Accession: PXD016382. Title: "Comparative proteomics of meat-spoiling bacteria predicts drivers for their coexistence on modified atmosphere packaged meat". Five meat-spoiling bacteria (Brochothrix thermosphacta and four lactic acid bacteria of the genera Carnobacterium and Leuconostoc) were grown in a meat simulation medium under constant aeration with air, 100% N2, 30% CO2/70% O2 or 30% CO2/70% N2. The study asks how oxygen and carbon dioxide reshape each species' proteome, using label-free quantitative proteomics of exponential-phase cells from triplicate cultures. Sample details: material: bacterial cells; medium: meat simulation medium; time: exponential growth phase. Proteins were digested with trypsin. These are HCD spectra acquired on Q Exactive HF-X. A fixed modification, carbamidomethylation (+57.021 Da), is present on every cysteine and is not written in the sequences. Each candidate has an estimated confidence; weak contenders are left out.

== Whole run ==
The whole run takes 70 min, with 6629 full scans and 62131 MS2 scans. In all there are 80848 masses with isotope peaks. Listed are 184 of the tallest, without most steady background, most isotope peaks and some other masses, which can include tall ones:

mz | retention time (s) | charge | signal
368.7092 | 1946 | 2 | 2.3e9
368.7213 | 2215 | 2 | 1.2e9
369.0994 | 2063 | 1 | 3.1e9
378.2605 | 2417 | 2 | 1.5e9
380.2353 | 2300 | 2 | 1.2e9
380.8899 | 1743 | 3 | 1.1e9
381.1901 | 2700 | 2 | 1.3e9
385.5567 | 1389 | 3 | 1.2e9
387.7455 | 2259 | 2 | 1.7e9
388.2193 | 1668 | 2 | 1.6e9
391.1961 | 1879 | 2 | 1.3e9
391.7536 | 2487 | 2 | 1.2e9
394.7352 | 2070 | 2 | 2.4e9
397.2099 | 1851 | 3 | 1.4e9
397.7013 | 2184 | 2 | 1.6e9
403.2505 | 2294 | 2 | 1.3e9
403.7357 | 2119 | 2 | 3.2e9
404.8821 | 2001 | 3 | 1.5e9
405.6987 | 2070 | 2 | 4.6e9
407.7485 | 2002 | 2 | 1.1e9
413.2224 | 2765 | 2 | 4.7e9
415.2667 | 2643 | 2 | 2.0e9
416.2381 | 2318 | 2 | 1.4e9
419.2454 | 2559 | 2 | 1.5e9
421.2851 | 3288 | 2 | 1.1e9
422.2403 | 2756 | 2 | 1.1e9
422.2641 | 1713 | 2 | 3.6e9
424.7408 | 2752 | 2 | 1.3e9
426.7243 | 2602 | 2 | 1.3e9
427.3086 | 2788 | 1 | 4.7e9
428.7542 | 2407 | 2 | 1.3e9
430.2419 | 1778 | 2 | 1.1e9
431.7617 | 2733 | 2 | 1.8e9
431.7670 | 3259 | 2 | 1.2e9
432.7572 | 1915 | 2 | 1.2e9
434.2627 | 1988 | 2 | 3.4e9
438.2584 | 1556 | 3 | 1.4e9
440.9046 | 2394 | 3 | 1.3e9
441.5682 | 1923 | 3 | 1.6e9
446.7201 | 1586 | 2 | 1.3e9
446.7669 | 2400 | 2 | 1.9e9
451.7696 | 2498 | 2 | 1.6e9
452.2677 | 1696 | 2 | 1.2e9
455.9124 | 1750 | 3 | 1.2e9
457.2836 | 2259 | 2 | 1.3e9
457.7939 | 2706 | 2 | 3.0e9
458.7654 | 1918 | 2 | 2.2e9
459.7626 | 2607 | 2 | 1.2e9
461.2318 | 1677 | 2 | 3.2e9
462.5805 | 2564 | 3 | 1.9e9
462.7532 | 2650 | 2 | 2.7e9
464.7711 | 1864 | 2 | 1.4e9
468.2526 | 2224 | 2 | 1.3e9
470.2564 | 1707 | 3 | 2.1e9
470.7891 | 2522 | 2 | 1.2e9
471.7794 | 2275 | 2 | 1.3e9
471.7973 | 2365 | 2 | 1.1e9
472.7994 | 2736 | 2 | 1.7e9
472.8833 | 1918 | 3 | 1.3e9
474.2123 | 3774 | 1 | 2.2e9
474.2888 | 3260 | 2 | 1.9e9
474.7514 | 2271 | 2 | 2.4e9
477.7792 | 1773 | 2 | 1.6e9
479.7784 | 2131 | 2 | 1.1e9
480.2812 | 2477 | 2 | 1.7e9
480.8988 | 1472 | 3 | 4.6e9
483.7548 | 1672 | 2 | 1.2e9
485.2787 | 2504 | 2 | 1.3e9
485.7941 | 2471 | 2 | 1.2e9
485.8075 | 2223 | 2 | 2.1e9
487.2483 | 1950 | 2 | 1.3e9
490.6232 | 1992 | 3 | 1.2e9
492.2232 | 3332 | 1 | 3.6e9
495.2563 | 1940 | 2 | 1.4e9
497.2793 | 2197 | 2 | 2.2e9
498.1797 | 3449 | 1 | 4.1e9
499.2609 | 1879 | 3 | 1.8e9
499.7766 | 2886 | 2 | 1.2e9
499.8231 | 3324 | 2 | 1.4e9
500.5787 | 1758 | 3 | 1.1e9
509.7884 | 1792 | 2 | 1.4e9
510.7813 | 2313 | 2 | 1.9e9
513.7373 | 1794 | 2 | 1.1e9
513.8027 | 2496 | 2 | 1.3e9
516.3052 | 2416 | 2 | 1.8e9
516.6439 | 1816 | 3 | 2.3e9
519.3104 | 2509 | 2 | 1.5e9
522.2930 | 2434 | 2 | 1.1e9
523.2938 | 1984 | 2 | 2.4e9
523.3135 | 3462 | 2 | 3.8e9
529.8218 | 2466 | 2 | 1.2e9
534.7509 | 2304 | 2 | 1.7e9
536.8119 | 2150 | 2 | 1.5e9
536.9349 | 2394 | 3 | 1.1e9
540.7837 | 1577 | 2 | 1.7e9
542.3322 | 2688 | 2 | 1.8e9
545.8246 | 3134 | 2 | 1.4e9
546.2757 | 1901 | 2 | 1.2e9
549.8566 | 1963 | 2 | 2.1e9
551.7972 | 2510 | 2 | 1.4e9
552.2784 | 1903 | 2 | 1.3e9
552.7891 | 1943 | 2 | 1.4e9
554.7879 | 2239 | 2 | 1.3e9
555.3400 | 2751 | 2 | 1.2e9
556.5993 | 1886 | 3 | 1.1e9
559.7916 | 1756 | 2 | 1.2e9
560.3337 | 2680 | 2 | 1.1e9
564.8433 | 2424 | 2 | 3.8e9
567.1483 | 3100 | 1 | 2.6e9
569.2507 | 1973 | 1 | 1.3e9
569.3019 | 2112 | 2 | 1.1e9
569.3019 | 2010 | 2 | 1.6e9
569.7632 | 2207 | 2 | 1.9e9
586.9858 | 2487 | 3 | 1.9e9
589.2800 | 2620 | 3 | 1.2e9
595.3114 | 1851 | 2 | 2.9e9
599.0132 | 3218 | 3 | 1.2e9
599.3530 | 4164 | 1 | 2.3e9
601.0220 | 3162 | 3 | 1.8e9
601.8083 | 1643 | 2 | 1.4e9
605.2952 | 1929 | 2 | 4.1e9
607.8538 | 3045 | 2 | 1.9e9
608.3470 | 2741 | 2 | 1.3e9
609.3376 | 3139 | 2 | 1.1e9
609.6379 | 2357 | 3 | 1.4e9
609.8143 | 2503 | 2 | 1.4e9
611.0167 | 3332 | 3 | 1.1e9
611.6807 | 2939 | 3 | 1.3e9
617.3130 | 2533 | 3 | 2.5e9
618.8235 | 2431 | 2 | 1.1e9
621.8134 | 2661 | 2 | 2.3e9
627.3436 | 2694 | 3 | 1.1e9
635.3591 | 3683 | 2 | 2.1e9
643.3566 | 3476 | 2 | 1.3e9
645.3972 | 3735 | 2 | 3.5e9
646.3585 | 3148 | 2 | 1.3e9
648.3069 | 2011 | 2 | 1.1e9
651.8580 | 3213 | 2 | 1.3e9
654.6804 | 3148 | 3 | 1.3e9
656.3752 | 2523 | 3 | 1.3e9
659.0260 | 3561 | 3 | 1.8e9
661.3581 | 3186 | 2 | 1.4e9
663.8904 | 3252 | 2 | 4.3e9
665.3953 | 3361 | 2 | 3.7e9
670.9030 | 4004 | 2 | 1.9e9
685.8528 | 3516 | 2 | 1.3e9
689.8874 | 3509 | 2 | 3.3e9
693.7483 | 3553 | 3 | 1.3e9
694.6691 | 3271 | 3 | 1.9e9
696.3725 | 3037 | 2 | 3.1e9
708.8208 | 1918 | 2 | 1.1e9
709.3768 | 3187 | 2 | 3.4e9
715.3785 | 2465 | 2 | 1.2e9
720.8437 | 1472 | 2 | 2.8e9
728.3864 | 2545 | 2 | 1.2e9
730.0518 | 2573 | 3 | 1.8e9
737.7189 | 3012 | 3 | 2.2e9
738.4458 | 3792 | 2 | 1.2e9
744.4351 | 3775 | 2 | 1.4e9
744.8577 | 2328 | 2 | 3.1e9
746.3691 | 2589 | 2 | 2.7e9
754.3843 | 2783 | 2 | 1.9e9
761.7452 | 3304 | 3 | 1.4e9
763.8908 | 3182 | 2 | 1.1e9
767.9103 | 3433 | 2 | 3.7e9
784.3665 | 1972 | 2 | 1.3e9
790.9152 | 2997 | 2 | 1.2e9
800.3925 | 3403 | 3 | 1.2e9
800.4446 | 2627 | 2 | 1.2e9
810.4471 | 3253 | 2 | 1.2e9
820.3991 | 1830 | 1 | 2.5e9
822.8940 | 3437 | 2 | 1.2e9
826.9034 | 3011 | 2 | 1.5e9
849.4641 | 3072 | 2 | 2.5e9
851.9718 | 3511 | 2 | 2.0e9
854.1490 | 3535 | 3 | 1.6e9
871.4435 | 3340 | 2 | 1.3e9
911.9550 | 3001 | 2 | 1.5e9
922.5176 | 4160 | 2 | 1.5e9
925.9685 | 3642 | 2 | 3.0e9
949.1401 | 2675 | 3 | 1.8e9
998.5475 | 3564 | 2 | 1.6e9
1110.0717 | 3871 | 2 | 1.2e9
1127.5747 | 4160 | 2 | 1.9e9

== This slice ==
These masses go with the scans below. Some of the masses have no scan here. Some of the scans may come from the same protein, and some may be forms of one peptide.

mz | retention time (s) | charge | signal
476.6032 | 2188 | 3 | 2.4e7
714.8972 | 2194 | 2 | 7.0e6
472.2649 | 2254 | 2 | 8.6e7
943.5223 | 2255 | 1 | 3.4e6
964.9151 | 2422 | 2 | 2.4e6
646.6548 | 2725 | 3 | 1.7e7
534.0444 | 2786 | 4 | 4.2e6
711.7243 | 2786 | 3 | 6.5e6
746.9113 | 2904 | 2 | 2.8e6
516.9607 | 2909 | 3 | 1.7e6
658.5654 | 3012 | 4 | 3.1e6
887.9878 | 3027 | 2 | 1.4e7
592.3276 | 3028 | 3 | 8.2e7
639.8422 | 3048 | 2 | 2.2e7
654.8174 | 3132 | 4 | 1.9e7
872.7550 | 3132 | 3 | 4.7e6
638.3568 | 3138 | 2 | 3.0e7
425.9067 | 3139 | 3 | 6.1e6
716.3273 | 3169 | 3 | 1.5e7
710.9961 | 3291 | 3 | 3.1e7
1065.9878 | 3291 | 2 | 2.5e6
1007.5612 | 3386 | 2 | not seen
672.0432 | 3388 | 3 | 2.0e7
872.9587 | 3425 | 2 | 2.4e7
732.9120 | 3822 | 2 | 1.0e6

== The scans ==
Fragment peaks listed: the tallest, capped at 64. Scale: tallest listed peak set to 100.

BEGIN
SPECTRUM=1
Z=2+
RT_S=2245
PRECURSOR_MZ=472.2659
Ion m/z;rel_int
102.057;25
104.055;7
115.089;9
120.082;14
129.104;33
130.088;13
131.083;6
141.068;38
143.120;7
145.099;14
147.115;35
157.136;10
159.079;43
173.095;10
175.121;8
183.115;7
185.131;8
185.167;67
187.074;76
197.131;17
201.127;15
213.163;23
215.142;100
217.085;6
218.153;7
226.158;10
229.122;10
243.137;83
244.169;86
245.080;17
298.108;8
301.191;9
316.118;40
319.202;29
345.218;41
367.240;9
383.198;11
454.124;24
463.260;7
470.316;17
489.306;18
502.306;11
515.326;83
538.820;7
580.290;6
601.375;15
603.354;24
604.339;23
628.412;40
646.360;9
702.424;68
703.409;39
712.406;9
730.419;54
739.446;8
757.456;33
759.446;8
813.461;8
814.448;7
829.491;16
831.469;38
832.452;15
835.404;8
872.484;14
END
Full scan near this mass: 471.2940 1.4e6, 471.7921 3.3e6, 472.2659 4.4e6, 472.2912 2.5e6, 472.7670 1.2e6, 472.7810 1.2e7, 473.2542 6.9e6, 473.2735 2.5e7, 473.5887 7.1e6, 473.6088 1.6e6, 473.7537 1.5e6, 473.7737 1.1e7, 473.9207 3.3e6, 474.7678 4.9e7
Rank 1: ADELGITPK (confidence 99%)
Annotated peaks:
| m/z | ion |
|---|---|
| 102.057 | imm. E |
| 129.104 | y1-H2O |
| 130.088 | y1-NH3 |
| 147.115 | y1 |
| 159.079 | a2 |
| 187.074 | b2 |
| 226.158 | y2-H2O |
| 244.169 | y2 |
| 298.108 | b3-H2O |
| 316.118 | b3 |
| 345.218 | y3 |
| 463.260 | precursor-H2O++ |
| 515.326 | y5 |
| 628.412 | y6 |
| 739.446 | y7-H2O |
| 757.456 | y7 |
| 872.484 | y8 |
Probably mixed in: IEVNGITAK, charge 2, m/z 472.78; its peaks: y2 218.153, b2 243.137, y3 319.202, y6 603.354, y7 702.424, y8 831.469

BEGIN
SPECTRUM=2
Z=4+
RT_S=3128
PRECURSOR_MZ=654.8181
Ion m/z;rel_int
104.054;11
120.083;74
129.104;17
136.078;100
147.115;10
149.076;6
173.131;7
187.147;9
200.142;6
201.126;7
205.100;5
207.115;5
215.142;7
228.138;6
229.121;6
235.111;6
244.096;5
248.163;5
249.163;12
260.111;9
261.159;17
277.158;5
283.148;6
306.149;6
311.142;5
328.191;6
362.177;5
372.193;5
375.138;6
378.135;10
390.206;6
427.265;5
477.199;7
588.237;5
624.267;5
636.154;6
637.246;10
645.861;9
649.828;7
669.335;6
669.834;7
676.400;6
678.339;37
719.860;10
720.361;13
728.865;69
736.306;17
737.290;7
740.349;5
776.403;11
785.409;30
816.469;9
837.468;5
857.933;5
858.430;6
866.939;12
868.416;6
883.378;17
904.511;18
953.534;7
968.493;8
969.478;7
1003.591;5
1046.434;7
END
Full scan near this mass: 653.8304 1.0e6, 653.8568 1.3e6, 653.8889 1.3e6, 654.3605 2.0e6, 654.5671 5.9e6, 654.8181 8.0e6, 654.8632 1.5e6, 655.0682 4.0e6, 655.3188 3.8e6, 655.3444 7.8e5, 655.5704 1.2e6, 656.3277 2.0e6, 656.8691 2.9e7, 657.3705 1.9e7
Rank 1: MQDFDVFYLTGTDEHGQKIENK with an M+1 precursor (confidence 99%)
Annotated peaks:
| m/z | ion |
|---|---|
| 104.054 | imm. M |
| 120.083 | imm. F |
| 129.104 | y1-H2O |
| 136.078 | imm. Y |
| 147.115 | y1 |
| 187.147 | LT-CO internal |
| 215.142 | LT internal |
| 244.096 | QD internal |
| 249.163 | YL-CO internal |
| 260.111 | b2 |
| 261.159 | y2 |
| 277.158 | YL internal |
| 283.148 | FY-CO internal |
| 311.142 | FY internal |
| 362.177 | FDV internal |
| 372.193 | y3-H2O |
| 375.138 | b3 |
| 378.135 | DFD internal |
| 390.206 | y3 |
| 649.828 | y11++ |
| 669.335 | y12-H2O++ |
| 669.834 | y12-NH3++ |
| 678.339 | y12++ |
| 719.860 | y13-H2O++ |
| 720.361 | y13-H2O++ isotope |
| 728.865 | y13++ |
| 736.306 | b6 |
| 776.403 | y14-H2O++ |
| 785.409 | y14++ |
| 816.469 | y7 |
| 857.933 | y15-H2O++ |
| 858.430 | y15-NH3++ |
| 866.939 | y15++ |
| 883.378 | b7 |
| 953.534 | y8 |
| 1046.434 | b8 |

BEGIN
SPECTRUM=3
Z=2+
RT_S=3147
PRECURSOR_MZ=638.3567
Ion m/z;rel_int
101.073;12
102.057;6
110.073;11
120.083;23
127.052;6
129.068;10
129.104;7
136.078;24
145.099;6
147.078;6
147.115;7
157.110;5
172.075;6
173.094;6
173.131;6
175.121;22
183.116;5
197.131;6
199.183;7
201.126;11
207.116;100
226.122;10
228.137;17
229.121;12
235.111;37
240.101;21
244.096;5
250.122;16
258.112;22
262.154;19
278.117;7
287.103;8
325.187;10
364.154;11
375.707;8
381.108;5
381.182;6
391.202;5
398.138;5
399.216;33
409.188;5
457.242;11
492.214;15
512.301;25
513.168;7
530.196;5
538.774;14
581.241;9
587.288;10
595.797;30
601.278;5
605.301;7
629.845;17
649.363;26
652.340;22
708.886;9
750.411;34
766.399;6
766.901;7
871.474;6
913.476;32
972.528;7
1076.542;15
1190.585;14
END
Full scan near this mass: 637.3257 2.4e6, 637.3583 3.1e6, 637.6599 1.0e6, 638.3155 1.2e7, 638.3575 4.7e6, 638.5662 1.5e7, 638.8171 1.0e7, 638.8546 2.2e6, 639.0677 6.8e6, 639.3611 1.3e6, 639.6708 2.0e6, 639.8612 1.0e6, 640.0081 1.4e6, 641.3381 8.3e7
Rank 1: RFPEVLEMVR (confidence 90%)
Annotated peaks:
| m/z | ion |
|---|---|
| 120.083 | imm. F |
| 175.121 | y1 |
| 629.845 | precursor-NH3++ |
| 871.474 | b7 |
| 972.528 | y8 |

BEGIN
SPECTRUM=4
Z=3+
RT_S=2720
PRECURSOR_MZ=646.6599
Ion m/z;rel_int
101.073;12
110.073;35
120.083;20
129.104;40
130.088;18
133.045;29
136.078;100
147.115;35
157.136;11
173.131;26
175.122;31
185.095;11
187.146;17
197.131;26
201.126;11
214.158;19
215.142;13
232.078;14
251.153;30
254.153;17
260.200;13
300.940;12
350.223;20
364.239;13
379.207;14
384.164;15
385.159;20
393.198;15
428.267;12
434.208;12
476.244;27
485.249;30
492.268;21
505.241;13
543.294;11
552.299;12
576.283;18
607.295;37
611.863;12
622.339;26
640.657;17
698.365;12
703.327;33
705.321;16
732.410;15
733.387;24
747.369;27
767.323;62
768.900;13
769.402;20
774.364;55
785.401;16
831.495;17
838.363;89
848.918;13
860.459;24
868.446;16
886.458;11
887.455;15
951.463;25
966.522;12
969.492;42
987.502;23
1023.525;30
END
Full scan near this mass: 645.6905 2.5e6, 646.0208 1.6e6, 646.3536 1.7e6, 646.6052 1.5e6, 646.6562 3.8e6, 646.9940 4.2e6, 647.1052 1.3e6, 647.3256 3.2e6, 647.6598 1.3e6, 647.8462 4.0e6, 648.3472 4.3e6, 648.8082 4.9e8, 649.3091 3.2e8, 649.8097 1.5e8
Rank 1: LHIGNSYTTIACDVM[+15.9949]AR (confidence 90%)
Annotated peaks:
| m/z | ion |
|---|---|
| 110.073 | imm. H |
| 133.045 | imm. C(cam) |
| 136.078 | imm. Y |
| 175.122 | y1 |
| 187.146 | TI-CO internal |
| 197.131 | TI-H2O internal |
| 215.142 | TI internal |
| 232.078 | AC internal |
| 251.153 | b2 |
| 364.239 | b3 |
| 384.164 | y6++ |
| 393.198 | y3 |
| 428.267 | y4-CH4SO |
| 485.249 | b9-H2O++ |
| 492.268 | y4 |
| 543.294 | y5-CH4SO |
| 607.295 | y5 |
| 622.339 | b6 |
| 640.657 | precursor-H2O+++ |
| 703.327 | y6-CH4SO |
| 767.323 | y6 |
| 774.364 | y7-CH4SO |
| 785.401 | b7 |
| 838.363 | y7 |
| 868.446 | b8-H2O |
| 886.458 | b8 |
| 887.455 | y8-CH4SO |
| 951.463 | y8 |
| 969.492 | b9-H2O |
| 987.502 | b9 |

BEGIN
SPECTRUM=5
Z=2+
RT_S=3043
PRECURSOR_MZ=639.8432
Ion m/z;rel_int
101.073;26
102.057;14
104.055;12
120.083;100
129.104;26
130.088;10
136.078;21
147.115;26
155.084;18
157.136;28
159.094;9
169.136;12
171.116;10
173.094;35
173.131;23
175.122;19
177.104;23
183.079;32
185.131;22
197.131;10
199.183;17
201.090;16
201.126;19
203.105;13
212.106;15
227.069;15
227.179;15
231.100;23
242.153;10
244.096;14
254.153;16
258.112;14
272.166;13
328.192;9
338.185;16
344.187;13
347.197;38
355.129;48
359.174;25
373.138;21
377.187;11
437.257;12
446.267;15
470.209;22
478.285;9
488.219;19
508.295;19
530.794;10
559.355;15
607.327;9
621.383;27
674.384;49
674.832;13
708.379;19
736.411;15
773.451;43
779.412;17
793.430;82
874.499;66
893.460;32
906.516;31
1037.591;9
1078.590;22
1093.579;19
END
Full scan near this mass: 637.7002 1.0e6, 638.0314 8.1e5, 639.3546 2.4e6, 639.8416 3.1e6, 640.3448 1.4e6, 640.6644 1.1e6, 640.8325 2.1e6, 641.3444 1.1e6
Rank 1: EAGFTVDLVAEK (confidence 99%)
Annotated peaks:
| m/z | ion |
|---|---|
| 102.057 | a1 |
| 120.083 | imm. F |
| 129.104 | y1-H2O |
| 130.088 | y1-NH3 |
| 147.115 | y1 |
| 173.094 | a2 |
| 183.079 | b2-H2O |
| 201.090 | b2 |
| 258.112 | b3 |
| 328.192 | VDL internal |
| 347.197 | y3 |
| 377.187 | AGFT internal |
| 446.267 | y4 |
| 488.219 | b5-H2O |
| 530.794 | y10-H2O++ |
| 559.355 | y5 |
| 674.384 | y6 |
| 773.451 | y7 |
| 874.499 | y8 |
| 1078.590 | y10 |
Probably mixed in: ALSLNATEGFVR, charge 2, m/z 639.35; its peaks: y1 175.122, b2 185.131, b3 272.166, y4 478.285, y5 607.327, y6 708.379, y7 779.412, y8 893.460, y10 1093.579

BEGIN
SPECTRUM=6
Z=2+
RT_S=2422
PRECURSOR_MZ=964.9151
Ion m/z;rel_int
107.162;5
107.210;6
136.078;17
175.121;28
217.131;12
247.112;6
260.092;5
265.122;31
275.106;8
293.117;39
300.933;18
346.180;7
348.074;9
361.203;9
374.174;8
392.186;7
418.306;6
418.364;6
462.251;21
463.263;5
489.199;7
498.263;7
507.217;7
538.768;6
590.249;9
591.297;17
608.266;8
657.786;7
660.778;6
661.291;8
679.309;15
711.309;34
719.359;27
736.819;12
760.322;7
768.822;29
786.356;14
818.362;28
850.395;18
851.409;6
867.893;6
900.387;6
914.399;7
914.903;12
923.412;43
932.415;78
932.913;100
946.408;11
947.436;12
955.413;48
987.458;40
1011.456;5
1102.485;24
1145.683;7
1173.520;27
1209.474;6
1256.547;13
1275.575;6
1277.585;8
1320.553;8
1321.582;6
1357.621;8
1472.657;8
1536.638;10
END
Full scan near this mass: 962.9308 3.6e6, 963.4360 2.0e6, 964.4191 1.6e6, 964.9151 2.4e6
Rank 1: EYVDTM[+15.9949]ADHMQETWR with an M+1 precursor (confidence 99%)
Annotated peaks:
| m/z | ion |
|---|---|
| 136.078 | imm. Y |
| 175.121 | y1 |
| 265.122 | a2 |
| 275.106 | b2-H2O |
| 293.117 | b2 |
| 361.203 | y2 |
| 374.174 | b3-H2O |
| 392.186 | b3 |
| 462.251 | y3 |
| 489.199 | b4-H2O |
| 507.217 | b4 |
| 590.249 | b5-H2O |
| 591.297 | y4 |
| 608.266 | b5 |
| 660.778 | y10++ |
| 679.309 | y11-CH4SO++ |
| 711.309 | y11++ |
| 719.359 | y5 |
| 736.819 | y12-CH4SO++ |
| 768.822 | y12++ |
| 786.356 | y13-CH4SO++ |
| 818.362 | y13++ |
| 850.395 | y6 |
| 932.415 | precursor-CH4SO++ |
| 932.913 | precursor-CH4SO++ isotope |
| 955.413 | precursor-H2O++ |
| 987.458 | y7 |
| 1102.485 | y8 |
| 1173.520 | y9 |
| 1209.474 | b10 |
| 1320.553 | y10 |
| 1536.638 | y12 |

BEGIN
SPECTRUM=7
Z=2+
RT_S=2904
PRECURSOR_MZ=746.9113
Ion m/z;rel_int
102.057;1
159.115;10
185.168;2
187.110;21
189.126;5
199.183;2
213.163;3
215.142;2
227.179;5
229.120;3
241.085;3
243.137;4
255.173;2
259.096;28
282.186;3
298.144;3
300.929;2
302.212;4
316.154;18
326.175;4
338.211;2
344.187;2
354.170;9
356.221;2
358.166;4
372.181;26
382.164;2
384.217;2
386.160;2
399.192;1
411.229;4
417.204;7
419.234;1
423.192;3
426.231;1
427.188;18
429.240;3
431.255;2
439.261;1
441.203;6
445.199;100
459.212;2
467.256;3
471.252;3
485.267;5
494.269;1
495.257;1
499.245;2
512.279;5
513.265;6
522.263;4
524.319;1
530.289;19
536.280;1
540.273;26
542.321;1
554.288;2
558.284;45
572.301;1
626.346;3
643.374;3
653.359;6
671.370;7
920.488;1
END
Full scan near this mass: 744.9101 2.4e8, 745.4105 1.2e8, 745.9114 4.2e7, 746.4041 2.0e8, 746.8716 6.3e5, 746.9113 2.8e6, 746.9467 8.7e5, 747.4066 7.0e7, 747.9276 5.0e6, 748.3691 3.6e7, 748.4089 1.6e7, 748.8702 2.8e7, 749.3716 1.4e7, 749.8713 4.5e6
Rank 1: no peptide assigned

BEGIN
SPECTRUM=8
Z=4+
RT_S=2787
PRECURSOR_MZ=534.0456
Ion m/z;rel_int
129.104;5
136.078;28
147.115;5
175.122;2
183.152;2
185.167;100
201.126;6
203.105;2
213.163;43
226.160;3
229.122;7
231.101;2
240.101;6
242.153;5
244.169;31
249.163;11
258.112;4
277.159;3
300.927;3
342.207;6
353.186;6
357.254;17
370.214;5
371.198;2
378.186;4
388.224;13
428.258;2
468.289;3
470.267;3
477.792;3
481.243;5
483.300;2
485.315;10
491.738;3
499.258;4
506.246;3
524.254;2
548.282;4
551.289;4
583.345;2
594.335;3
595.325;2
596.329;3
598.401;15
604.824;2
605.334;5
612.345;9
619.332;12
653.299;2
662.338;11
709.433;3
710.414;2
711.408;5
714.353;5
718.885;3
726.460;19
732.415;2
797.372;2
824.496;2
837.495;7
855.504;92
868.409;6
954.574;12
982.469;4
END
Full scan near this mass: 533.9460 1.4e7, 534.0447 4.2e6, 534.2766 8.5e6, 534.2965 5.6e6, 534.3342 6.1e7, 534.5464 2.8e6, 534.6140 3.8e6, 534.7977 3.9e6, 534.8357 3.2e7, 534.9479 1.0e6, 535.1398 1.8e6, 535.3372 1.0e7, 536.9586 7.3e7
Rank 1: TEKKPFYITTPIYYPSGK (confidence 90%)
Annotated peaks:
| m/z | ion |
|---|---|
| 129.104 | y1-H2O |
| 136.078 | imm. Y |
| 147.115 | y1 |
| 203.105 | a2 |
| 231.101 | b2 |
| 370.214 | y4-H2O |
| 371.198 | y4-NH3 |
| 388.224 | y4 |
| 470.267 | b4-NH3 |
| 551.289 | y5 |
| 596.329 | b10-H2O++ |
| 605.334 | b10++ |
| 710.414 | b12++ |
| 714.353 | y6 |
Probably mixed in: LVEQLQLPK, charge 2, m/z 534.34; its peaks: b2 213.163, y2 244.169, b3 342.207, y3 357.254, y4 485.315, y5 598.401, b6 711.408, y6 726.460, b7 824.496, y7 855.504, y8 954.574

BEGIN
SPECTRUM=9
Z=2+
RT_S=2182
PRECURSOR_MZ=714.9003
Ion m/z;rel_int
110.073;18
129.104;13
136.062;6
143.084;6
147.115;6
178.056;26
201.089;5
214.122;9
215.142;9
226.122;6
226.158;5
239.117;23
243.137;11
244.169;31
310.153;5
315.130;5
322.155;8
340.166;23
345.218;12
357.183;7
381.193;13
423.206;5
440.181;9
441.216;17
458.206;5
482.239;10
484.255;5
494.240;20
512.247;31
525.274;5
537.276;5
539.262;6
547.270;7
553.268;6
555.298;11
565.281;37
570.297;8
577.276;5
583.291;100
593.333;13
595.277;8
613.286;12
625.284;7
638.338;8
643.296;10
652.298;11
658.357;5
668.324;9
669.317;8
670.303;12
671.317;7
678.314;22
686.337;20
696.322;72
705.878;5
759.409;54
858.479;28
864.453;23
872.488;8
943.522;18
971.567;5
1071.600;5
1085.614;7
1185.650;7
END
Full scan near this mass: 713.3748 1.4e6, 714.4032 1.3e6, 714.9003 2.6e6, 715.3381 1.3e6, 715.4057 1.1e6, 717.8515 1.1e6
Rank 1: IENKADELGITPK with an M+1 precursor (confidence 90%)
Annotated peaks:
| m/z | ion |
|---|---|
| 129.104 | y1-H2O |
| 147.115 | y1 |
| 215.142 | a2 |
| 226.158 | y2-H2O |
| 243.137 | b2 |
| 244.169 | y2 |
| 345.218 | y3 |
| 357.183 | b3 |
| 593.333 | y11++ |
| 705.878 | precursor-NH3++ |
| 872.488 | y8 |
| 943.522 | y9 |
| 1071.600 | y10 |
| 1185.650 | y11 |

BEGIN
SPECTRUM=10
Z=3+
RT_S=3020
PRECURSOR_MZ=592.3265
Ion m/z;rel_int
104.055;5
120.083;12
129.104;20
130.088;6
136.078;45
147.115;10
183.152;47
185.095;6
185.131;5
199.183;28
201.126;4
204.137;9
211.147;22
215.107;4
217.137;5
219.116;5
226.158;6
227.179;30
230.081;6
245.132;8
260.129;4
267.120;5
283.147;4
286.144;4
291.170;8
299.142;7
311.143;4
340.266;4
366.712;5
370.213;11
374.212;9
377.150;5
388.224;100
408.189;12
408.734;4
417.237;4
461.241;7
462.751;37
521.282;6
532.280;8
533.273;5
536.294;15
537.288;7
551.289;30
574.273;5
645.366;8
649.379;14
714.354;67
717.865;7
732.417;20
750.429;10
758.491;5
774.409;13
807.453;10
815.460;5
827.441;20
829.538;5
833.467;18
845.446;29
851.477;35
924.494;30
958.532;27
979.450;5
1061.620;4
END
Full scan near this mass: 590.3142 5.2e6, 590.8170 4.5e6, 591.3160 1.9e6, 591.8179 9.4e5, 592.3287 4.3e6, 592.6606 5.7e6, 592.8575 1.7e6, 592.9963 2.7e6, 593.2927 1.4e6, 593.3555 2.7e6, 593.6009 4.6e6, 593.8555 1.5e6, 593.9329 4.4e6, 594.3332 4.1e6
Against scan 8, the neutral mass is about 358.20 Da lighter. Recurring here: scan 8's y1, y4, y5 and y6.
Rank 1: KPFYITTPIYYPSGK (confidence 99%)
Annotated peaks:
| m/z | ion |
|---|---|
| 120.083 | imm. F |
| 129.104 | y1-H2O |
| 130.088 | y1-NH3 |
| 136.078 | imm. Y |
| 147.115 | y1 |
| 183.152 | PI-CO internal |
| 185.095 | PS internal |
| 204.137 | y2 |
| 211.147 | PI internal |
| 217.137 | PF-CO internal |
| 226.158 | b2 |
| 245.132 | PF internal |
| 283.147 | FY-CO internal |
| 291.170 | y3 |
| 311.143 | FY internal |
| 366.712 | b6-H2O++ |
| 370.213 | y4-H2O |
| 374.212 | PIY internal |
| 388.224 | y4 |
| 417.237 | b7-H2O++ |
| 462.751 | y8++ |
| 521.282 | PFYI internal |
| 533.273 | y5-H2O |
| 536.294 | b4 |
| 551.289 | y5 |
| 649.379 | b5 |
| 714.354 | y6 |
| 732.417 | b6-H2O |
| 750.429 | b6 |
| 827.441 | y7 |
| 833.467 | b7-H2O |
| 851.477 | b7 |
| 924.494 | y8 |
| 1061.620 | b9 |
Probably mixed in: ILIAEIAGAGEK, charge 2, m/z 592.86; its peaks: b2 227.179, b3 340.266, y5 461.241, y6 532.280, y7 645.366, y8 774.409, y9 845.446, y10 958.532

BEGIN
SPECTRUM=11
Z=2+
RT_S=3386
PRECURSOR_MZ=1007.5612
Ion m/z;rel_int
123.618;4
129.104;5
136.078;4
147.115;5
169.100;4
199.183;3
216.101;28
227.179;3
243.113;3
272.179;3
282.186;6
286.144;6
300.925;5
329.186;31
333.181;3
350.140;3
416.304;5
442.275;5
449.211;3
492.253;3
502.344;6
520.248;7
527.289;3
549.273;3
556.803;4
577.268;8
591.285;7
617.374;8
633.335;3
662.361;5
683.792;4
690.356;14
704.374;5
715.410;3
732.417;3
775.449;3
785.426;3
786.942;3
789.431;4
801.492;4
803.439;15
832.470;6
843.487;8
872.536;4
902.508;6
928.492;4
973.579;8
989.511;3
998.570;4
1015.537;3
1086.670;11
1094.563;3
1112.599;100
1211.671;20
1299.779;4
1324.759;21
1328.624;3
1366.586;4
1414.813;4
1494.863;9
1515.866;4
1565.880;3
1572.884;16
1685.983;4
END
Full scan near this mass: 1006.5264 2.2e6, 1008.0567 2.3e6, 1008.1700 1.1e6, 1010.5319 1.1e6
Rank 1: VADYAGILVPGGWSPDKLR (confidence 90%)
Annotated peaks:
| m/z | ion |
|---|---|
| 136.078 | imm. Y |
| 199.183 | IL-CO internal |
| 227.179 | IL internal |
| 286.144 | b3 |
| 350.140 | ADY internal |
| 416.304 | y3 |
| 449.211 | b4 |
| 492.253 | a5 |
| 520.248 | b5 |
| 549.273 | a6 |
| 556.803 | y10++ |
| 577.268 | b6 |
| 662.361 | a7 |
| 690.356 | b7 |
| 775.449 | a8 |
| 785.426 | b8-H2O |
| 803.439 | b8 |
| 902.508 | b9 |
| 1015.537 | y9 |
| 1112.599 | y10 |
| 1211.671 | y11 |
| 1324.759 | y12 |
| 1494.863 | y14 |

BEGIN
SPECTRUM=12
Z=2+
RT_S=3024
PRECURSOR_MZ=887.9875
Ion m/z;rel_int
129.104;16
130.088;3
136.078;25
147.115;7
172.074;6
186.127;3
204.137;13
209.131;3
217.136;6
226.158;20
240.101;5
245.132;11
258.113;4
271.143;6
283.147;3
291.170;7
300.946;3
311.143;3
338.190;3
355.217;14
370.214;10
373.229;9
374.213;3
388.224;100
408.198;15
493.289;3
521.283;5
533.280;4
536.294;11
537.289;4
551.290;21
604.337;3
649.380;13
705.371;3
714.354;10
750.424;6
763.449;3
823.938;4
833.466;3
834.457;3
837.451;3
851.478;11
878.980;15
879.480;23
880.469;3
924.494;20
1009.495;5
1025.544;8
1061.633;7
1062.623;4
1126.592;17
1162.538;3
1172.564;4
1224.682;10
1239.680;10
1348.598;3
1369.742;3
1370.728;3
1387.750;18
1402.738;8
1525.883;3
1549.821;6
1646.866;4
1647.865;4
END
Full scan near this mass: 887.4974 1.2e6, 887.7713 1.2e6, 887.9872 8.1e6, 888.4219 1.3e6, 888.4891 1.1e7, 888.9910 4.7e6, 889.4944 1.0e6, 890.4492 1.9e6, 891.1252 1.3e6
The same neutral mass as scan 10, at another charge and at about the same time. Shared peaks include that scan's b7, y1, y2, y3, y4, y5, y6 and y8.
Rank 1: KPFYITTPIYYPSGK (confidence 99%)
Annotated peaks:
| m/z | ion |
|---|---|
| 129.104 | y1-H2O |
| 130.088 | y1-NH3 |
| 136.078 | imm. Y |
| 147.115 | y1 |
| 186.127 | y2-H2O |
| 204.137 | y2 |
| 209.131 | b2-NH3 |
| 217.136 | PF-CO internal |
| 226.158 | b2 |
| 245.132 | PF internal |
| 283.147 | FY-CO internal |
| 291.170 | y3 |
| 311.143 | FY internal |
| 355.217 | b3-H2O |
| 370.214 | y4-H2O |
| 373.229 | b3 |
| 374.213 | PIY internal |
| 388.224 | y4 |
| 408.198 | PFY internal |
| 521.283 | PFYI internal |
| 533.280 | y5-H2O |
| 536.294 | b4 |
| 551.290 | y5 |
| 604.337 | b10-NH3++ |
| 649.380 | b5 |
| 714.354 | y6 |
| 750.424 | b6 |
| 823.938 | y14++ |
| 833.466 | b7-H2O |
| 834.457 | b7-NH3 |
| 851.478 | b7 |
| 878.980 | precursor-H2O++ |
| 879.480 | precursor-NH3++ |
| 924.494 | y8 |
| 1025.544 | y9 |
| 1126.592 | y10 |
| 1224.682 | b10 |
| 1239.680 | y11 |
| 1369.742 | b11-H2O |
| 1370.728 | b11-NH3 |
| 1387.750 | b11 |
| 1402.738 | y12 |
| 1549.821 | y13 |
| 1646.866 | y14 |
| 1647.865 | y14 isotope |

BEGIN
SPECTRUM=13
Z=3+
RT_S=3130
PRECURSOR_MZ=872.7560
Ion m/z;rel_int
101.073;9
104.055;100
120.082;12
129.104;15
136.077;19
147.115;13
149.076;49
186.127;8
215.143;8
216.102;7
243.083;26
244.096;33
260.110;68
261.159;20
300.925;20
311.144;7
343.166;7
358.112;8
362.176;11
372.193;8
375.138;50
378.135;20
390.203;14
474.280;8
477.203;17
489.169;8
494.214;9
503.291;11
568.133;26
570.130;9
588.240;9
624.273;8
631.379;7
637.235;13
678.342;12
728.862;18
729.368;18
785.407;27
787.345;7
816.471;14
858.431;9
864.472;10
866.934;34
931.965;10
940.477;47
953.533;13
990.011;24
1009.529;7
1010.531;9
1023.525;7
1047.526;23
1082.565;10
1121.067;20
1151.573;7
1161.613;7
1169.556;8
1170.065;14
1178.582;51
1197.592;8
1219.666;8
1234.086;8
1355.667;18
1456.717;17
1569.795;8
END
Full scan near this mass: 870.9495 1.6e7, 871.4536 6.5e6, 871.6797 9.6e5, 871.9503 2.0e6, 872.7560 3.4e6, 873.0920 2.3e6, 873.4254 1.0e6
Rank 1: MQDFDVFYLTGTDEHGQKIENK with an M+1 precursor (confidence 99%)
Annotated peaks:
| m/z | ion |
|---|---|
| 101.073 | imm. Q |
| 104.055 | imm. M |
| 120.082 | imm. F |
| 129.104 | y1-H2O |
| 136.077 | imm. Y |
| 147.115 | y1 |
| 215.143 | LT internal |
| 216.102 | QD-CO internal |
| 243.083 | b2-NH3 |
| 244.096 | QD internal |
| 260.110 | b2 |
| 261.159 | y2 |
| 311.144 | FY internal |
| 358.112 | b3-NH3 |
| 362.176 | FDV internal |
| 372.193 | y3-H2O |
| 375.138 | b3 |
| 378.135 | DFD internal |
| 390.203 | y3 |
| 477.203 | DFDV internal |
| 503.291 | y4 |
| 631.379 | y5 |
| 637.235 | b5 |
| 678.342 | y12++ |
| 728.862 | y13++ |
| 729.368 | y13++ isotope |
| 785.407 | y14++ |
| 816.471 | y7 |
| 858.431 | y15-NH3++ |
| 866.934 | y15++ |
| 931.965 | y16-NH3++ |
| 940.477 | y16++ |
| 953.533 | y8 |
| 990.011 | y17++ |
| 1047.526 | y18++ |
| 1082.565 | y9 |
| 1121.067 | y19++ |
| 1169.556 | y20-H2O++ |
| 1170.065 | y20-NH3++ |
| 1178.582 | y20++ |
| 1197.592 | y10 |
| 1234.086 | y21-NH3++ |
| 1355.667 | y12 |
| 1456.717 | y13 |
| 1569.795 | y14 |

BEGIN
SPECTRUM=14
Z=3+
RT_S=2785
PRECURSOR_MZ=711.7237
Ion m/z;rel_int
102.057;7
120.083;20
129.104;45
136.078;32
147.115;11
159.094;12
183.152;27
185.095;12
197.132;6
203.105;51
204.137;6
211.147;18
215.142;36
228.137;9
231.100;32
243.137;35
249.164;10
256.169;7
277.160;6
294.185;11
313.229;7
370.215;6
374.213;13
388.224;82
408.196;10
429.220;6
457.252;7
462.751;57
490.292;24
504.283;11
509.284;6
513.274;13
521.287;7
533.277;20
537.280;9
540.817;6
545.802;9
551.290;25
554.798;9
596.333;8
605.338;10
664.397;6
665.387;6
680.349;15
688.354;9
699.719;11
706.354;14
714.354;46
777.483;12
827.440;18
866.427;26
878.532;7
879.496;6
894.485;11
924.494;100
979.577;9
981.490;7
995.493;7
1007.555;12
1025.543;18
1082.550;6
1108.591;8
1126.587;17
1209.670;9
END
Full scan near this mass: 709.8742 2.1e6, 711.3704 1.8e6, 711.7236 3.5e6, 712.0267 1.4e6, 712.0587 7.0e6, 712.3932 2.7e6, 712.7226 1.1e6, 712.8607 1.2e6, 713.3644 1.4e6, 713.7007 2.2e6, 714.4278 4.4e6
The same neutral mass as scan 8, at another charge and at about the same time. Recurring here: scan 8's b2, b10++, y1, y4, y5 and y6.
Rank 1: TEKKPFYITTPIYYPSGK (confidence 99%)
Annotated peaks:
| m/z | ion |
|---|---|
| 102.057 | imm. E |
| 120.083 | imm. F |
| 129.104 | y1-H2O |
| 136.078 | imm. Y |
| 147.115 | y1 |
| 183.152 | PI-CO internal |
| 185.095 | PS internal |
| 197.132 | IT-H2O internal |
| 203.105 | a2 |
| 204.137 | y2 |
| 211.147 | PI internal |
| 215.142 | IT internal |
| 231.100 | b2 |
| 249.164 | YI-CO internal |
| 277.160 | YI internal |
| 370.215 | y4-H2O |
| 374.213 | PIY internal |
| 388.224 | y4 |
| 408.196 | PFY internal |
| 462.751 | y8++ |
| 504.283 | b8++ |
| 513.274 | y9++ |
| 533.277 | y5-H2O |
| 537.280 | PIYY internal |
| 545.802 | b9-H2O++ |
| 551.290 | y5 |
| 554.798 | y10-H2O++ |
| 596.333 | b10-H2O++ |
| 605.338 | b10++ |
| 714.354 | y6 |
| 827.440 | y7 |
| 894.485 | b7 |
| 924.494 | y8 |
| 1025.543 | y9 |
| 1108.591 | y10-H2O |
| 1126.587 | y10 |
| 1209.670 | b10 |

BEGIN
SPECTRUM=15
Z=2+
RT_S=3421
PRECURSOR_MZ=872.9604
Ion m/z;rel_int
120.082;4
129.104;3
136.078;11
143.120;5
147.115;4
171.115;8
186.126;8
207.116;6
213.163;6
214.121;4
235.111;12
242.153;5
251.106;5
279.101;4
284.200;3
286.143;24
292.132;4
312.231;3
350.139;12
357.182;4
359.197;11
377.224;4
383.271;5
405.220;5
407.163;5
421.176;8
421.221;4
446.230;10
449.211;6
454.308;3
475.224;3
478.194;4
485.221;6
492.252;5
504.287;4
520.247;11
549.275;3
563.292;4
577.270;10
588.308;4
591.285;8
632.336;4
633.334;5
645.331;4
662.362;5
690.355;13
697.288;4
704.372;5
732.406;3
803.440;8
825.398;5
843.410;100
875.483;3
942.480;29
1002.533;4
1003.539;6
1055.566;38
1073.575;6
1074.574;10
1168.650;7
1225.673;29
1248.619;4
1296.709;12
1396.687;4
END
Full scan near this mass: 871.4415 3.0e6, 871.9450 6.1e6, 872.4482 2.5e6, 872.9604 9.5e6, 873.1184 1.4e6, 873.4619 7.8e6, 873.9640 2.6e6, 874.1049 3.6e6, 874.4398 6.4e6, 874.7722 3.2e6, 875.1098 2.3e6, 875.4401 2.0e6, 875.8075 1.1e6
Against scan 11, this peptide measures about 269.20 Da lighter. Shared peaks include scan 11's b3, b4, b5, b6, b7 and b8. Moved by the same mass: that scan's y10 to 843.410 (y8 here), y11 to 942.480 (y9 here), y12 to 1055.566 (y10 here), y14 to 1225.673 (y12 here).
Rank 1: VADYAGILVPGGWSPDK (confidence 99%)
Annotated peaks:
| m/z | ion |
|---|---|
| 129.104 | y1-H2O |
| 136.078 | imm. Y |
| 143.120 | a2 |
| 147.115 | y1 |
| 171.115 | b2 |
| 207.116 | YA-CO internal |
| 213.163 | LV internal |
| 235.111 | YA internal |
| 242.153 | AGI internal |
| 251.106 | DY-CO internal |
| 279.101 | DY internal |
| 284.200 | GIL internal |
| 286.143 | b3 |
| 292.132 | YAG internal |
| 350.139 | ADY internal |
| 359.197 | y3 |
| 383.271 | GILV internal |
| 405.220 | YAGI internal |
| 407.163 | DYAG internal |
| 421.176 | ADYA internal |
| 446.230 | y4 |
| 449.211 | b4 |
| 485.221 | PGGWS internal |
| 492.252 | a5 |
| 520.247 | b5 |
| 549.275 | a6 |
| 577.270 | b6 |
| 662.362 | a7 |
| 690.355 | b7 |
| 803.440 | b8 |
| 825.398 | y8-H2O |
| 843.410 | y8 |
| 942.480 | y9 |
| 1055.566 | y10 |
| 1168.650 | y11 |
| 1225.673 | y12 |
| 1296.709 | y13 |

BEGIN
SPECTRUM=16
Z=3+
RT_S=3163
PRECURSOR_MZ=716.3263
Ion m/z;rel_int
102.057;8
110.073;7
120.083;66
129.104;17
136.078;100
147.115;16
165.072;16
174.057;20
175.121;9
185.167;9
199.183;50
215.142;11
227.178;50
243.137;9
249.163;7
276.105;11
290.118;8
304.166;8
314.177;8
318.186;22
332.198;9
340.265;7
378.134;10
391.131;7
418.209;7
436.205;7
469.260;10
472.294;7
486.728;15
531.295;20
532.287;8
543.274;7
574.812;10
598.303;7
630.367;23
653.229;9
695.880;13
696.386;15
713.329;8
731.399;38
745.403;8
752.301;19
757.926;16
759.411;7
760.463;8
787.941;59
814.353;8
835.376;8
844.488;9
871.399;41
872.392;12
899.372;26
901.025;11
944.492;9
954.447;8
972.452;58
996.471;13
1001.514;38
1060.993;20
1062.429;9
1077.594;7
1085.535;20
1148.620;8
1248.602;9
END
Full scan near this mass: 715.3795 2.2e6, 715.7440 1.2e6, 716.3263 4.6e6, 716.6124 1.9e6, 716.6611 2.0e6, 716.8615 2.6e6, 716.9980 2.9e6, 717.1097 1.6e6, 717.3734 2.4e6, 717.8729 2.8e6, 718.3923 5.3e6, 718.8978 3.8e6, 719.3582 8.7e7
Rank 1: M[+15.9949]QDFDVFYLTGTDEHGQK (confidence 99%)
Annotated peaks:
| m/z | ion |
|---|---|
| 102.057 | imm. E |
| 110.073 | imm. H |
| 120.083 | imm. F |
| 129.104 | y1-H2O |
| 136.078 | imm. Y |
| 147.115 | y1 |
| 215.142 | LT internal |
| 276.105 | b2 |
| 332.198 | y3 |
| 378.134 | DFD internal |
| 391.131 | b3 |
| 436.205 | y8++ |
| 469.260 | y4 |
| 486.728 | y9++ |
| 543.274 | y10++ |
| 598.303 | y5 |
| 653.229 | b5 |
| 713.329 | y6 |
| 752.301 | b6 |
| 835.376 | b7-CH4SO |
| 871.399 | y8 |
| 899.372 | b7 |
| 954.447 | y9-H2O |
| 972.452 | y9 |
| 1062.429 | b8 |
| 1085.535 | y10 |
| 1248.602 | y11 |
Probably mixed in: LGFIGGQEGEVIGR, charge 2, m/z 716.39; its peaks: y1 175.121, b3 318.186, y6 630.367, y7 759.411, y9 944.492, y10 1001.514

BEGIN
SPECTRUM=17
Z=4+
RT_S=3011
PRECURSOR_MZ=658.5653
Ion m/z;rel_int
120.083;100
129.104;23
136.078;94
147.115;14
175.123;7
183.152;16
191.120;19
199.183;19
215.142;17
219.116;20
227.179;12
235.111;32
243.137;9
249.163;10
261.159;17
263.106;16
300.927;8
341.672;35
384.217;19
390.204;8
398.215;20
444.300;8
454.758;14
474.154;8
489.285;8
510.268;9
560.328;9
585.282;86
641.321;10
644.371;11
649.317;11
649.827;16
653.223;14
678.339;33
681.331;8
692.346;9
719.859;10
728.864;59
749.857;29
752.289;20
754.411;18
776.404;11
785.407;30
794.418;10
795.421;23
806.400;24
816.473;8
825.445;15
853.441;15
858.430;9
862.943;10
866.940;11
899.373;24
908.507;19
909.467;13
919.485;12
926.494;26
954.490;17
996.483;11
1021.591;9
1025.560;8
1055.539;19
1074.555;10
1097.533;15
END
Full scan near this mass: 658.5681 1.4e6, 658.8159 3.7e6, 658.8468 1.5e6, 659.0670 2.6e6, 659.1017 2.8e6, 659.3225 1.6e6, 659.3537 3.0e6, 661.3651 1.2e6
Compared with scan 16, the neutral mass is about 484.28 Da heavier. Recurring here: that scan's b7 and y1. Moved by the same mass, divided by the ion's charge: scan 16's y3 to 816.473 (y7 here), y8++ to 678.339 (y12++ here), y9++ to 728.864 (y13++ here), y10++ to 785.407 (y14++ here).
Rank 1: M[+15.9949]QDFDVFYLTGTDEHGQKIENK (confidence 99%)
Annotated peaks:
| m/z | ion |
|---|---|
| 120.083 | imm. F |
| 129.104 | y1-H2O |
| 136.078 | imm. Y |
| 147.115 | y1 |
| 261.159 | y2 |
| 390.204 | y3 |
| 641.321 | y11-NH3++ |
| 649.827 | y11++ |
| 678.339 | y12++ |
| 719.859 | y13-H2O++ |
| 728.864 | y13++ |
| 776.404 | y14-H2O++ |
| 785.407 | y14++ |
| 816.473 | y7 |
| 858.430 | y15-NH3++ |
| 866.940 | y15++ |
| 899.373 | b7 |

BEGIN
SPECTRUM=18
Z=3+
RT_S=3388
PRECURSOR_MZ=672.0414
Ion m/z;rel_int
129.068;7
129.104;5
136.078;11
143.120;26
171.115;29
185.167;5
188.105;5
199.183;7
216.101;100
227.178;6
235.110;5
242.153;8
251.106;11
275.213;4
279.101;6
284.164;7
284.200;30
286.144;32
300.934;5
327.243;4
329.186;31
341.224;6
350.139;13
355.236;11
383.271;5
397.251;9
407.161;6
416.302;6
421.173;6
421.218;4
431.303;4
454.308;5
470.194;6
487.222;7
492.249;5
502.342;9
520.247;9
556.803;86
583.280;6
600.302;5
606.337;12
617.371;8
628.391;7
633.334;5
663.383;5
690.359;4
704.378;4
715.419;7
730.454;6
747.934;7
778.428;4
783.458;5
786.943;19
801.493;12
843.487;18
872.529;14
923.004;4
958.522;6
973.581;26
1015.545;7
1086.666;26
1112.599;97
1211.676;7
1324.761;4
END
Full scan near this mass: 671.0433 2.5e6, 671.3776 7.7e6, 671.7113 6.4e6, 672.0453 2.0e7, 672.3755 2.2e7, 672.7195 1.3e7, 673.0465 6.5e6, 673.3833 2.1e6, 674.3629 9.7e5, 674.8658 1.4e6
Same neutral mass as scan 11, at another charge and at about the same time. The peaks in common include that scan's b5, b7, y3, y9, y10, y10++, y11 and y12.
Rank 1: VADYAGILVPGGWSPDKLR (confidence 99%)
Annotated peaks:
| m/z | ion |
|---|---|
| 129.068 | AG internal |
| 136.078 | imm. Y |
| 143.120 | a2 |
| 171.115 | b2 |
| 199.183 | IL-CO internal |
| 227.178 | IL internal |
| 235.110 | YA internal |
| 242.153 | AGI internal |
| 251.106 | DY-CO internal |
| 279.101 | DY internal |
| 284.200 | GIL internal |
| 286.144 | b3 |
| 350.139 | ADY internal |
| 355.236 | AGIL internal |
| 383.271 | GILV internal |
| 407.161 | DYAG internal |
| 416.302 | y3 |
| 492.249 | a5 |
| 520.247 | b5 |
| 556.803 | y10++ |
| 606.337 | y11++ |
| 628.391 | y5 |
| 690.359 | b7 |
| 715.419 | y6 |
| 747.934 | y14++ |
| 783.458 | y15++ |
| 958.522 | y8 |
| 1015.545 | y9 |
| 1112.599 | y10 |
| 1211.676 | y11 |
| 1324.761 | y12 |

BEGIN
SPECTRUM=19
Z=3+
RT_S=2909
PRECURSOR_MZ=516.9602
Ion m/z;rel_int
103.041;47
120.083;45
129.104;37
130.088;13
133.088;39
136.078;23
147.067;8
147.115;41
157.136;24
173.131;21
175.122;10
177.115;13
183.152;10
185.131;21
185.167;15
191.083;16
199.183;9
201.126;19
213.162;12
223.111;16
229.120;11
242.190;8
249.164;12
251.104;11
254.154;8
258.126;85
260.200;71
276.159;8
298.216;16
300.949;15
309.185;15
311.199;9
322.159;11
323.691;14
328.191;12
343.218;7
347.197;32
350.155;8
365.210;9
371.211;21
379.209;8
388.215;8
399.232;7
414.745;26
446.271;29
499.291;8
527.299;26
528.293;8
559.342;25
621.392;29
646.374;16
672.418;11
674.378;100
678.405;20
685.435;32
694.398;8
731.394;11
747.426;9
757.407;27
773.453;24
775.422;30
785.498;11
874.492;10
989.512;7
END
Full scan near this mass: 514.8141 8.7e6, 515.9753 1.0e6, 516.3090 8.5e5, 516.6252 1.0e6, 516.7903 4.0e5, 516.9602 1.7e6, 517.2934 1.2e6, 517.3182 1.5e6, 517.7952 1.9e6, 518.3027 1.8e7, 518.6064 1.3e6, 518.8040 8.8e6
Rank 1: LREAGFTVDLVAEK with an M+1 precursor (confidence 99%)
Annotated peaks:
| m/z | ion |
|---|---|
| 120.083 | imm. F |
| 129.104 | y1-H2O |
| 130.088 | y1-NH3 |
| 147.115 | y1 |
| 276.159 | y2 |
| 328.191 | VDL internal |
| 347.197 | y3 |
| 379.209 | b7-H2O++ |
| 388.215 | b7++ |
| 399.232 | b3 |
| 446.271 | y4 |
| 527.299 | b5 |
| 559.342 | y5 |
| 674.378 | y6 |
| 747.426 | a7 |
| 757.407 | b7-H2O |
| 773.453 | y7 |
| 775.422 | b7 |
| 874.492 | b8 |
| 989.512 | b9 |

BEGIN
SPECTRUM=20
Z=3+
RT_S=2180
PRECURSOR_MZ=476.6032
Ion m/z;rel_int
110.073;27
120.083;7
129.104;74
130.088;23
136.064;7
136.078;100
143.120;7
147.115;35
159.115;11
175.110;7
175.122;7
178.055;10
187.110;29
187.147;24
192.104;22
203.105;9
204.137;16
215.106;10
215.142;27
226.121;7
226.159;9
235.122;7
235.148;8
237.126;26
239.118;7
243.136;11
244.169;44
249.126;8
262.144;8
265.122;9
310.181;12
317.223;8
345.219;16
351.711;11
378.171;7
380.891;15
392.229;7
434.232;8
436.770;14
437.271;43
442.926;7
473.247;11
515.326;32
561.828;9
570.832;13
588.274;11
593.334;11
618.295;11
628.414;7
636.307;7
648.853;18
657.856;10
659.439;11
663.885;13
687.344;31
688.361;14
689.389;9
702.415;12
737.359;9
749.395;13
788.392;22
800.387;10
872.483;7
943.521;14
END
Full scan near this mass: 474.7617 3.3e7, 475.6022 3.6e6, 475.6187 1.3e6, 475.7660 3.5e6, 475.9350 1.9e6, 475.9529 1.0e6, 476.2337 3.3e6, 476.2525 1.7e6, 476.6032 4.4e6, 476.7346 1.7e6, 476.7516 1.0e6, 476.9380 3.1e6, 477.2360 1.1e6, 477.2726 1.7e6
Against scan 1, this peptide measures about 484.27 Da heavier. The peaks in common include scan 1's y1, y2, y3, y5, y6 and y8. Shifted by that mass: scan 1's b3 to 800.387 (b7 here).
Rank 1: IENKADELGITPK (confidence 99%)
Annotated peaks:
| m/z | ion |
|---|---|
| 129.104 | y1-H2O |
| 130.088 | y1-NH3 |
| 147.115 | y1 |
| 215.142 | a2 |
| 226.159 | y2-H2O |
| 243.136 | b2 |
| 244.169 | y2 |
| 345.219 | y3 |
| 515.326 | y5 |
| 593.334 | y11++ |
| 628.414 | y6 |
| 648.853 | y12-H2O++ |
| 657.856 | y12++ |
| 800.387 | b7 |
| 872.483 | y8 |
| 943.521 | y9 |

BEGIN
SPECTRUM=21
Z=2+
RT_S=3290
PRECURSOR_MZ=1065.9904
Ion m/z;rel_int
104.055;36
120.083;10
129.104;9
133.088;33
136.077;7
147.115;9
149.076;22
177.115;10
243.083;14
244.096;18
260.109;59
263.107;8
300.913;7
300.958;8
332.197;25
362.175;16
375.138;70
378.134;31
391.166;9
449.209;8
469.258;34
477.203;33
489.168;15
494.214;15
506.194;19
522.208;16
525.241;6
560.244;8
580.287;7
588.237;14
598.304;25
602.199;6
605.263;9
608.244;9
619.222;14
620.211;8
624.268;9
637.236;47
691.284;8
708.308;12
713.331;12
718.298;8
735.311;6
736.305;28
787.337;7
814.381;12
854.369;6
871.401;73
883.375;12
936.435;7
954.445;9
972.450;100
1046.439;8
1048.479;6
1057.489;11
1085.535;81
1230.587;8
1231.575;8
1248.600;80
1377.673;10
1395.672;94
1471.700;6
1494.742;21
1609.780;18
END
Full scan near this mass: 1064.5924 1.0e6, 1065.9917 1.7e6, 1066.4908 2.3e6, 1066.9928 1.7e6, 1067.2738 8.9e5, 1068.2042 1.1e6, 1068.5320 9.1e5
Against scan 16, the neutral mass is about 15.99 Da lighter. Shared peaks include scan 16's y3, y4, y5, y6, y8, y9, y10 and y11. Moved by the same mass: that scan's b2 to 260.109, b3 to 375.138, b5 to 637.236, b6 to 736.305, b7 to 883.375.
Rank 1: MQDFDVFYLTGTDEHGQK (confidence 99%)
Annotated peaks:
| m/z | ion |
|---|---|
| 104.055 | imm. M |
| 120.083 | imm. F |
| 129.104 | y1-H2O |
| 136.077 | imm. Y |
| 147.115 | y1 |
| 243.083 | b2-NH3 |
| 244.096 | QD internal |
| 260.109 | b2 |
| 263.107 | DF internal |
| 332.197 | y3 |
| 362.175 | FDV internal |
| 375.138 | b3 |
| 378.134 | DFD internal |
| 391.166 | QDF internal |
| 469.258 | y4 |
| 477.203 | DFDV internal |
| 494.214 | a4 |
| 506.194 | QDFD internal |
| 522.208 | b4 |
| 525.241 | DVFY internal |
| 580.287 | y5-H2O |
| 598.304 | y5 |
| 619.222 | b5-H2O |
| 620.211 | b5-NH3 |
| 637.236 | b5 |
| 708.308 | a6 |
| 713.331 | y6 |
| 718.298 | b6-H2O |
| 736.305 | b6 |
| 814.381 | y7 |
| 854.369 | y8-NH3 |
| 871.401 | y8 |
| 883.375 | b7 |
| 936.435 | y16++ |
| 954.445 | y9-H2O |
| 972.450 | y9 |
| 1046.439 | b8 |
| 1085.535 | y10 |
| 1230.587 | y11-H2O |
| 1231.575 | y11-NH3 |
| 1248.600 | y11 |
| 1395.672 | y12 |
| 1494.742 | y13 |
| 1609.780 | y14 |

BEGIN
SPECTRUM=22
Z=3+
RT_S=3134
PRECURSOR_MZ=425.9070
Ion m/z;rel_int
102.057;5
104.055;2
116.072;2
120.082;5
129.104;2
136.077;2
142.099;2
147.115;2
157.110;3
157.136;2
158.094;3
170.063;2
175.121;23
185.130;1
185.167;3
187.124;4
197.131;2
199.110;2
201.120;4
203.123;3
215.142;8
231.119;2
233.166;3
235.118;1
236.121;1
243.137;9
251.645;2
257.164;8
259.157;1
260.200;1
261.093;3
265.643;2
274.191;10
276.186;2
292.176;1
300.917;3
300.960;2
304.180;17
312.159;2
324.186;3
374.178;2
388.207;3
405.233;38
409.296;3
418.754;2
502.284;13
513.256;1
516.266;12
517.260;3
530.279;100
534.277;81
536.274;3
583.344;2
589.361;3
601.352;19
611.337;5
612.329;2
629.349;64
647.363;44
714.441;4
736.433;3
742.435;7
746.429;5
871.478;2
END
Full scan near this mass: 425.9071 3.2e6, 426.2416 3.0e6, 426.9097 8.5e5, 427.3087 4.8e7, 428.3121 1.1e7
Rank 1: RFPEVLEMVR (confidence 99%)
Annotated peaks:
| m/z | ion |
|---|---|
| 102.057 | imm. E |
| 104.055 | imm. M |
| 120.082 | imm. F |
| 157.110 | y1-H2O |
| 158.094 | y1-NH3 |
| 175.121 | y1 |
| 201.120 | b3++ |
| 203.123 | y3++ |
| 215.142 | LE-CO internal |
| 231.119 | MV internal |
| 243.137 | LE internal |
| 257.164 | y2-NH3 |
| 261.093 | EM internal |
| 265.643 | b4++ |
| 274.191 | y2 |
| 276.186 | a2 |
| 304.180 | b2 |
| 324.186 | y5++ |
| 374.178 | FPE internal |
| 388.207 | y3-NH3 |
| 405.233 | y3 |
| 502.284 | a4 |
| 513.256 | b4-NH3 |
| 516.266 | y4-H2O |
| 530.279 | b4 |
| 534.277 | y4 |
| 601.352 | a5 |
| 611.337 | b5-H2O |
| 629.349 | b5 |
| 647.363 | y5 |
| 714.441 | a6 |
| 742.435 | b6 |
| 746.429 | y6 |
| 871.478 | b7 |

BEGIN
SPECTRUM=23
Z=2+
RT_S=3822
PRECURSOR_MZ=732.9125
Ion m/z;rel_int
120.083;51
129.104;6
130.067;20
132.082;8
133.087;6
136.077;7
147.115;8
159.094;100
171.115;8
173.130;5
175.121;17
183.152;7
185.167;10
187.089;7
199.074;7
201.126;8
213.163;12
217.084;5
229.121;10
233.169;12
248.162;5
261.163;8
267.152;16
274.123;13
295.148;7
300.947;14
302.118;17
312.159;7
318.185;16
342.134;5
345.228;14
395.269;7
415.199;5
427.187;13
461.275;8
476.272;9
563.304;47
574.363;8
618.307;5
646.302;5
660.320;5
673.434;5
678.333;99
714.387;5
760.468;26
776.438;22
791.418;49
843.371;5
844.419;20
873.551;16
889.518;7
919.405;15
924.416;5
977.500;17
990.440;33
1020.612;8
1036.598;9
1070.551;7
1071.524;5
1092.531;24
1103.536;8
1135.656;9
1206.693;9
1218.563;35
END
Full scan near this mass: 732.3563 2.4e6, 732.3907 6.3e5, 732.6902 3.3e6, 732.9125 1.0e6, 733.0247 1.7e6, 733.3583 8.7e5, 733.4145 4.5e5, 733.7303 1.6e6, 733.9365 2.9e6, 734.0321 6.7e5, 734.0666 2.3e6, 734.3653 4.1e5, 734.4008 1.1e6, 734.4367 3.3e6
Rank 1: ESLDFLSVLNVTK (confidence 99%)
Annotated peaks:
| m/z | ion |
|---|---|
| 120.083 | imm. F |
| 129.104 | y1-H2O |
| 147.115 | y1 |
| 199.074 | b2-H2O |
| 217.084 | b2 |
| 248.162 | y2 |
| 312.159 | b3-H2O |
| 427.187 | b4-H2O |
| 461.275 | y4 |
| 574.363 | y5 |
| 673.434 | y6 |
| 760.468 | y7 |
| 873.551 | y8 |
| 1020.612 | y9 |
| 1135.656 | y10 |
Probably mixed in: FFVDHSADAIDWLDSMGIR, charge 3, m/z 732.36; its peaks: y1 175.121, b2 295.148, y3 345.228, y4 476.272, y5 563.304, b5 646.302, y6 678.333, y7 791.418, b8 919.405, y8 977.500, b9 990.440, y9 1092.531, b10 1103.536, b11 1218.563

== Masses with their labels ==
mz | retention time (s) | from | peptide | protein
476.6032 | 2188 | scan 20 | IENKADELGITPK | metG
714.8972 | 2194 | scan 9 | IENKADELGITPK with an M+1 precursor | metG
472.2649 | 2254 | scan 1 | ADELGITPK | metG
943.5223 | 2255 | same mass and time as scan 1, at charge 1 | ADELGITPK | metG
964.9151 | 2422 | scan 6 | EYVDTM[+15.9949]ADHMQETWR with an M+1 precursor | metG
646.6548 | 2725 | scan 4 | LHIGNSYTTIACDVM[+15.9949]AR | metG
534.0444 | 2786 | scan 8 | TEKKPFYITTPIYYPSGK | metG
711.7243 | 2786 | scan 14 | TEKKPFYITTPIYYPSGK | metG
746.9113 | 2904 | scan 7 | unlabelled | -
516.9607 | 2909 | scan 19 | LREAGFTVDLVAEK with an M+1 precursor | Type 1 glutamine amidotransferase domain-containing protein (A0AAW9JMS3)
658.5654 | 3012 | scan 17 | M[+15.9949]QDFDVFYLTGTDEHGQKIENK | metG
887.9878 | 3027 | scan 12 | KPFYITTPIYYPSGK | metG
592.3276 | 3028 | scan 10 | KPFYITTPIYYPSGK | metG
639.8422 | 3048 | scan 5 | EAGFTVDLVAEK | Type 1 glutamine amidotransferase domain-containing protein (A0AAW9JMS3)
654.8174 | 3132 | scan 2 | MQDFDVFYLTGTDEHGQKIENK with an M+1 precursor | metG
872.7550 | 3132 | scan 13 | MQDFDVFYLTGTDEHGQKIENK with an M+1 precursor | metG
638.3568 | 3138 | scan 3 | RFPEVLEMVR | Type 1 glutamine amidotransferase domain-containing protein (A0AAW9JMS3)
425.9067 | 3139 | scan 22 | RFPEVLEMVR | Type 1 glutamine amidotransferase domain-containing protein (A0AAW9JMS3)
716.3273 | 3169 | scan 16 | M[+15.9949]QDFDVFYLTGTDEHGQK | metG
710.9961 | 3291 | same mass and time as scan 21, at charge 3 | MQDFDVFYLTGTDEHGQK | metG
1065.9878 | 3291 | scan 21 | MQDFDVFYLTGTDEHGQK | metG
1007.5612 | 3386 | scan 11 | VADYAGILVPGGWSPDKLR | Type 1 glutamine amidotransferase domain-containing protein (A0AAW9JMS3)
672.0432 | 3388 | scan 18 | VADYAGILVPGGWSPDKLR | Type 1 glutamine amidotransferase domain-containing protein (A0AAW9JMS3)
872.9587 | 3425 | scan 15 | VADYAGILVPGGWSPDK | Type 1 glutamine amidotransferase domain-containing protein (A0AAW9JMS3)
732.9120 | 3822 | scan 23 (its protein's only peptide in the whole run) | ESLDFLSVLNVTK | MFS transporter (A0AAW9K7W5) (rests on one peptide)

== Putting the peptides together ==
- Scans 1, 2, 4, 6, 8, 9, 10, 12, 13, 14, 16, 17, 20 and 21: 8 peptides of Methionine--tRNA ligase (metG, A0AAW9JS14). These scans cover residues 2-36 and 40-85 of its 671 residues.
- Scans 3, 5, 11, 15, 18, 19 and 22: 5 peptides of Type 1 glutamine amidotransferase domain-containing protein (RAK27_04415, A0AAW9JMS3). These scans cover residues 28-41 and 65-93 of its 173 residues.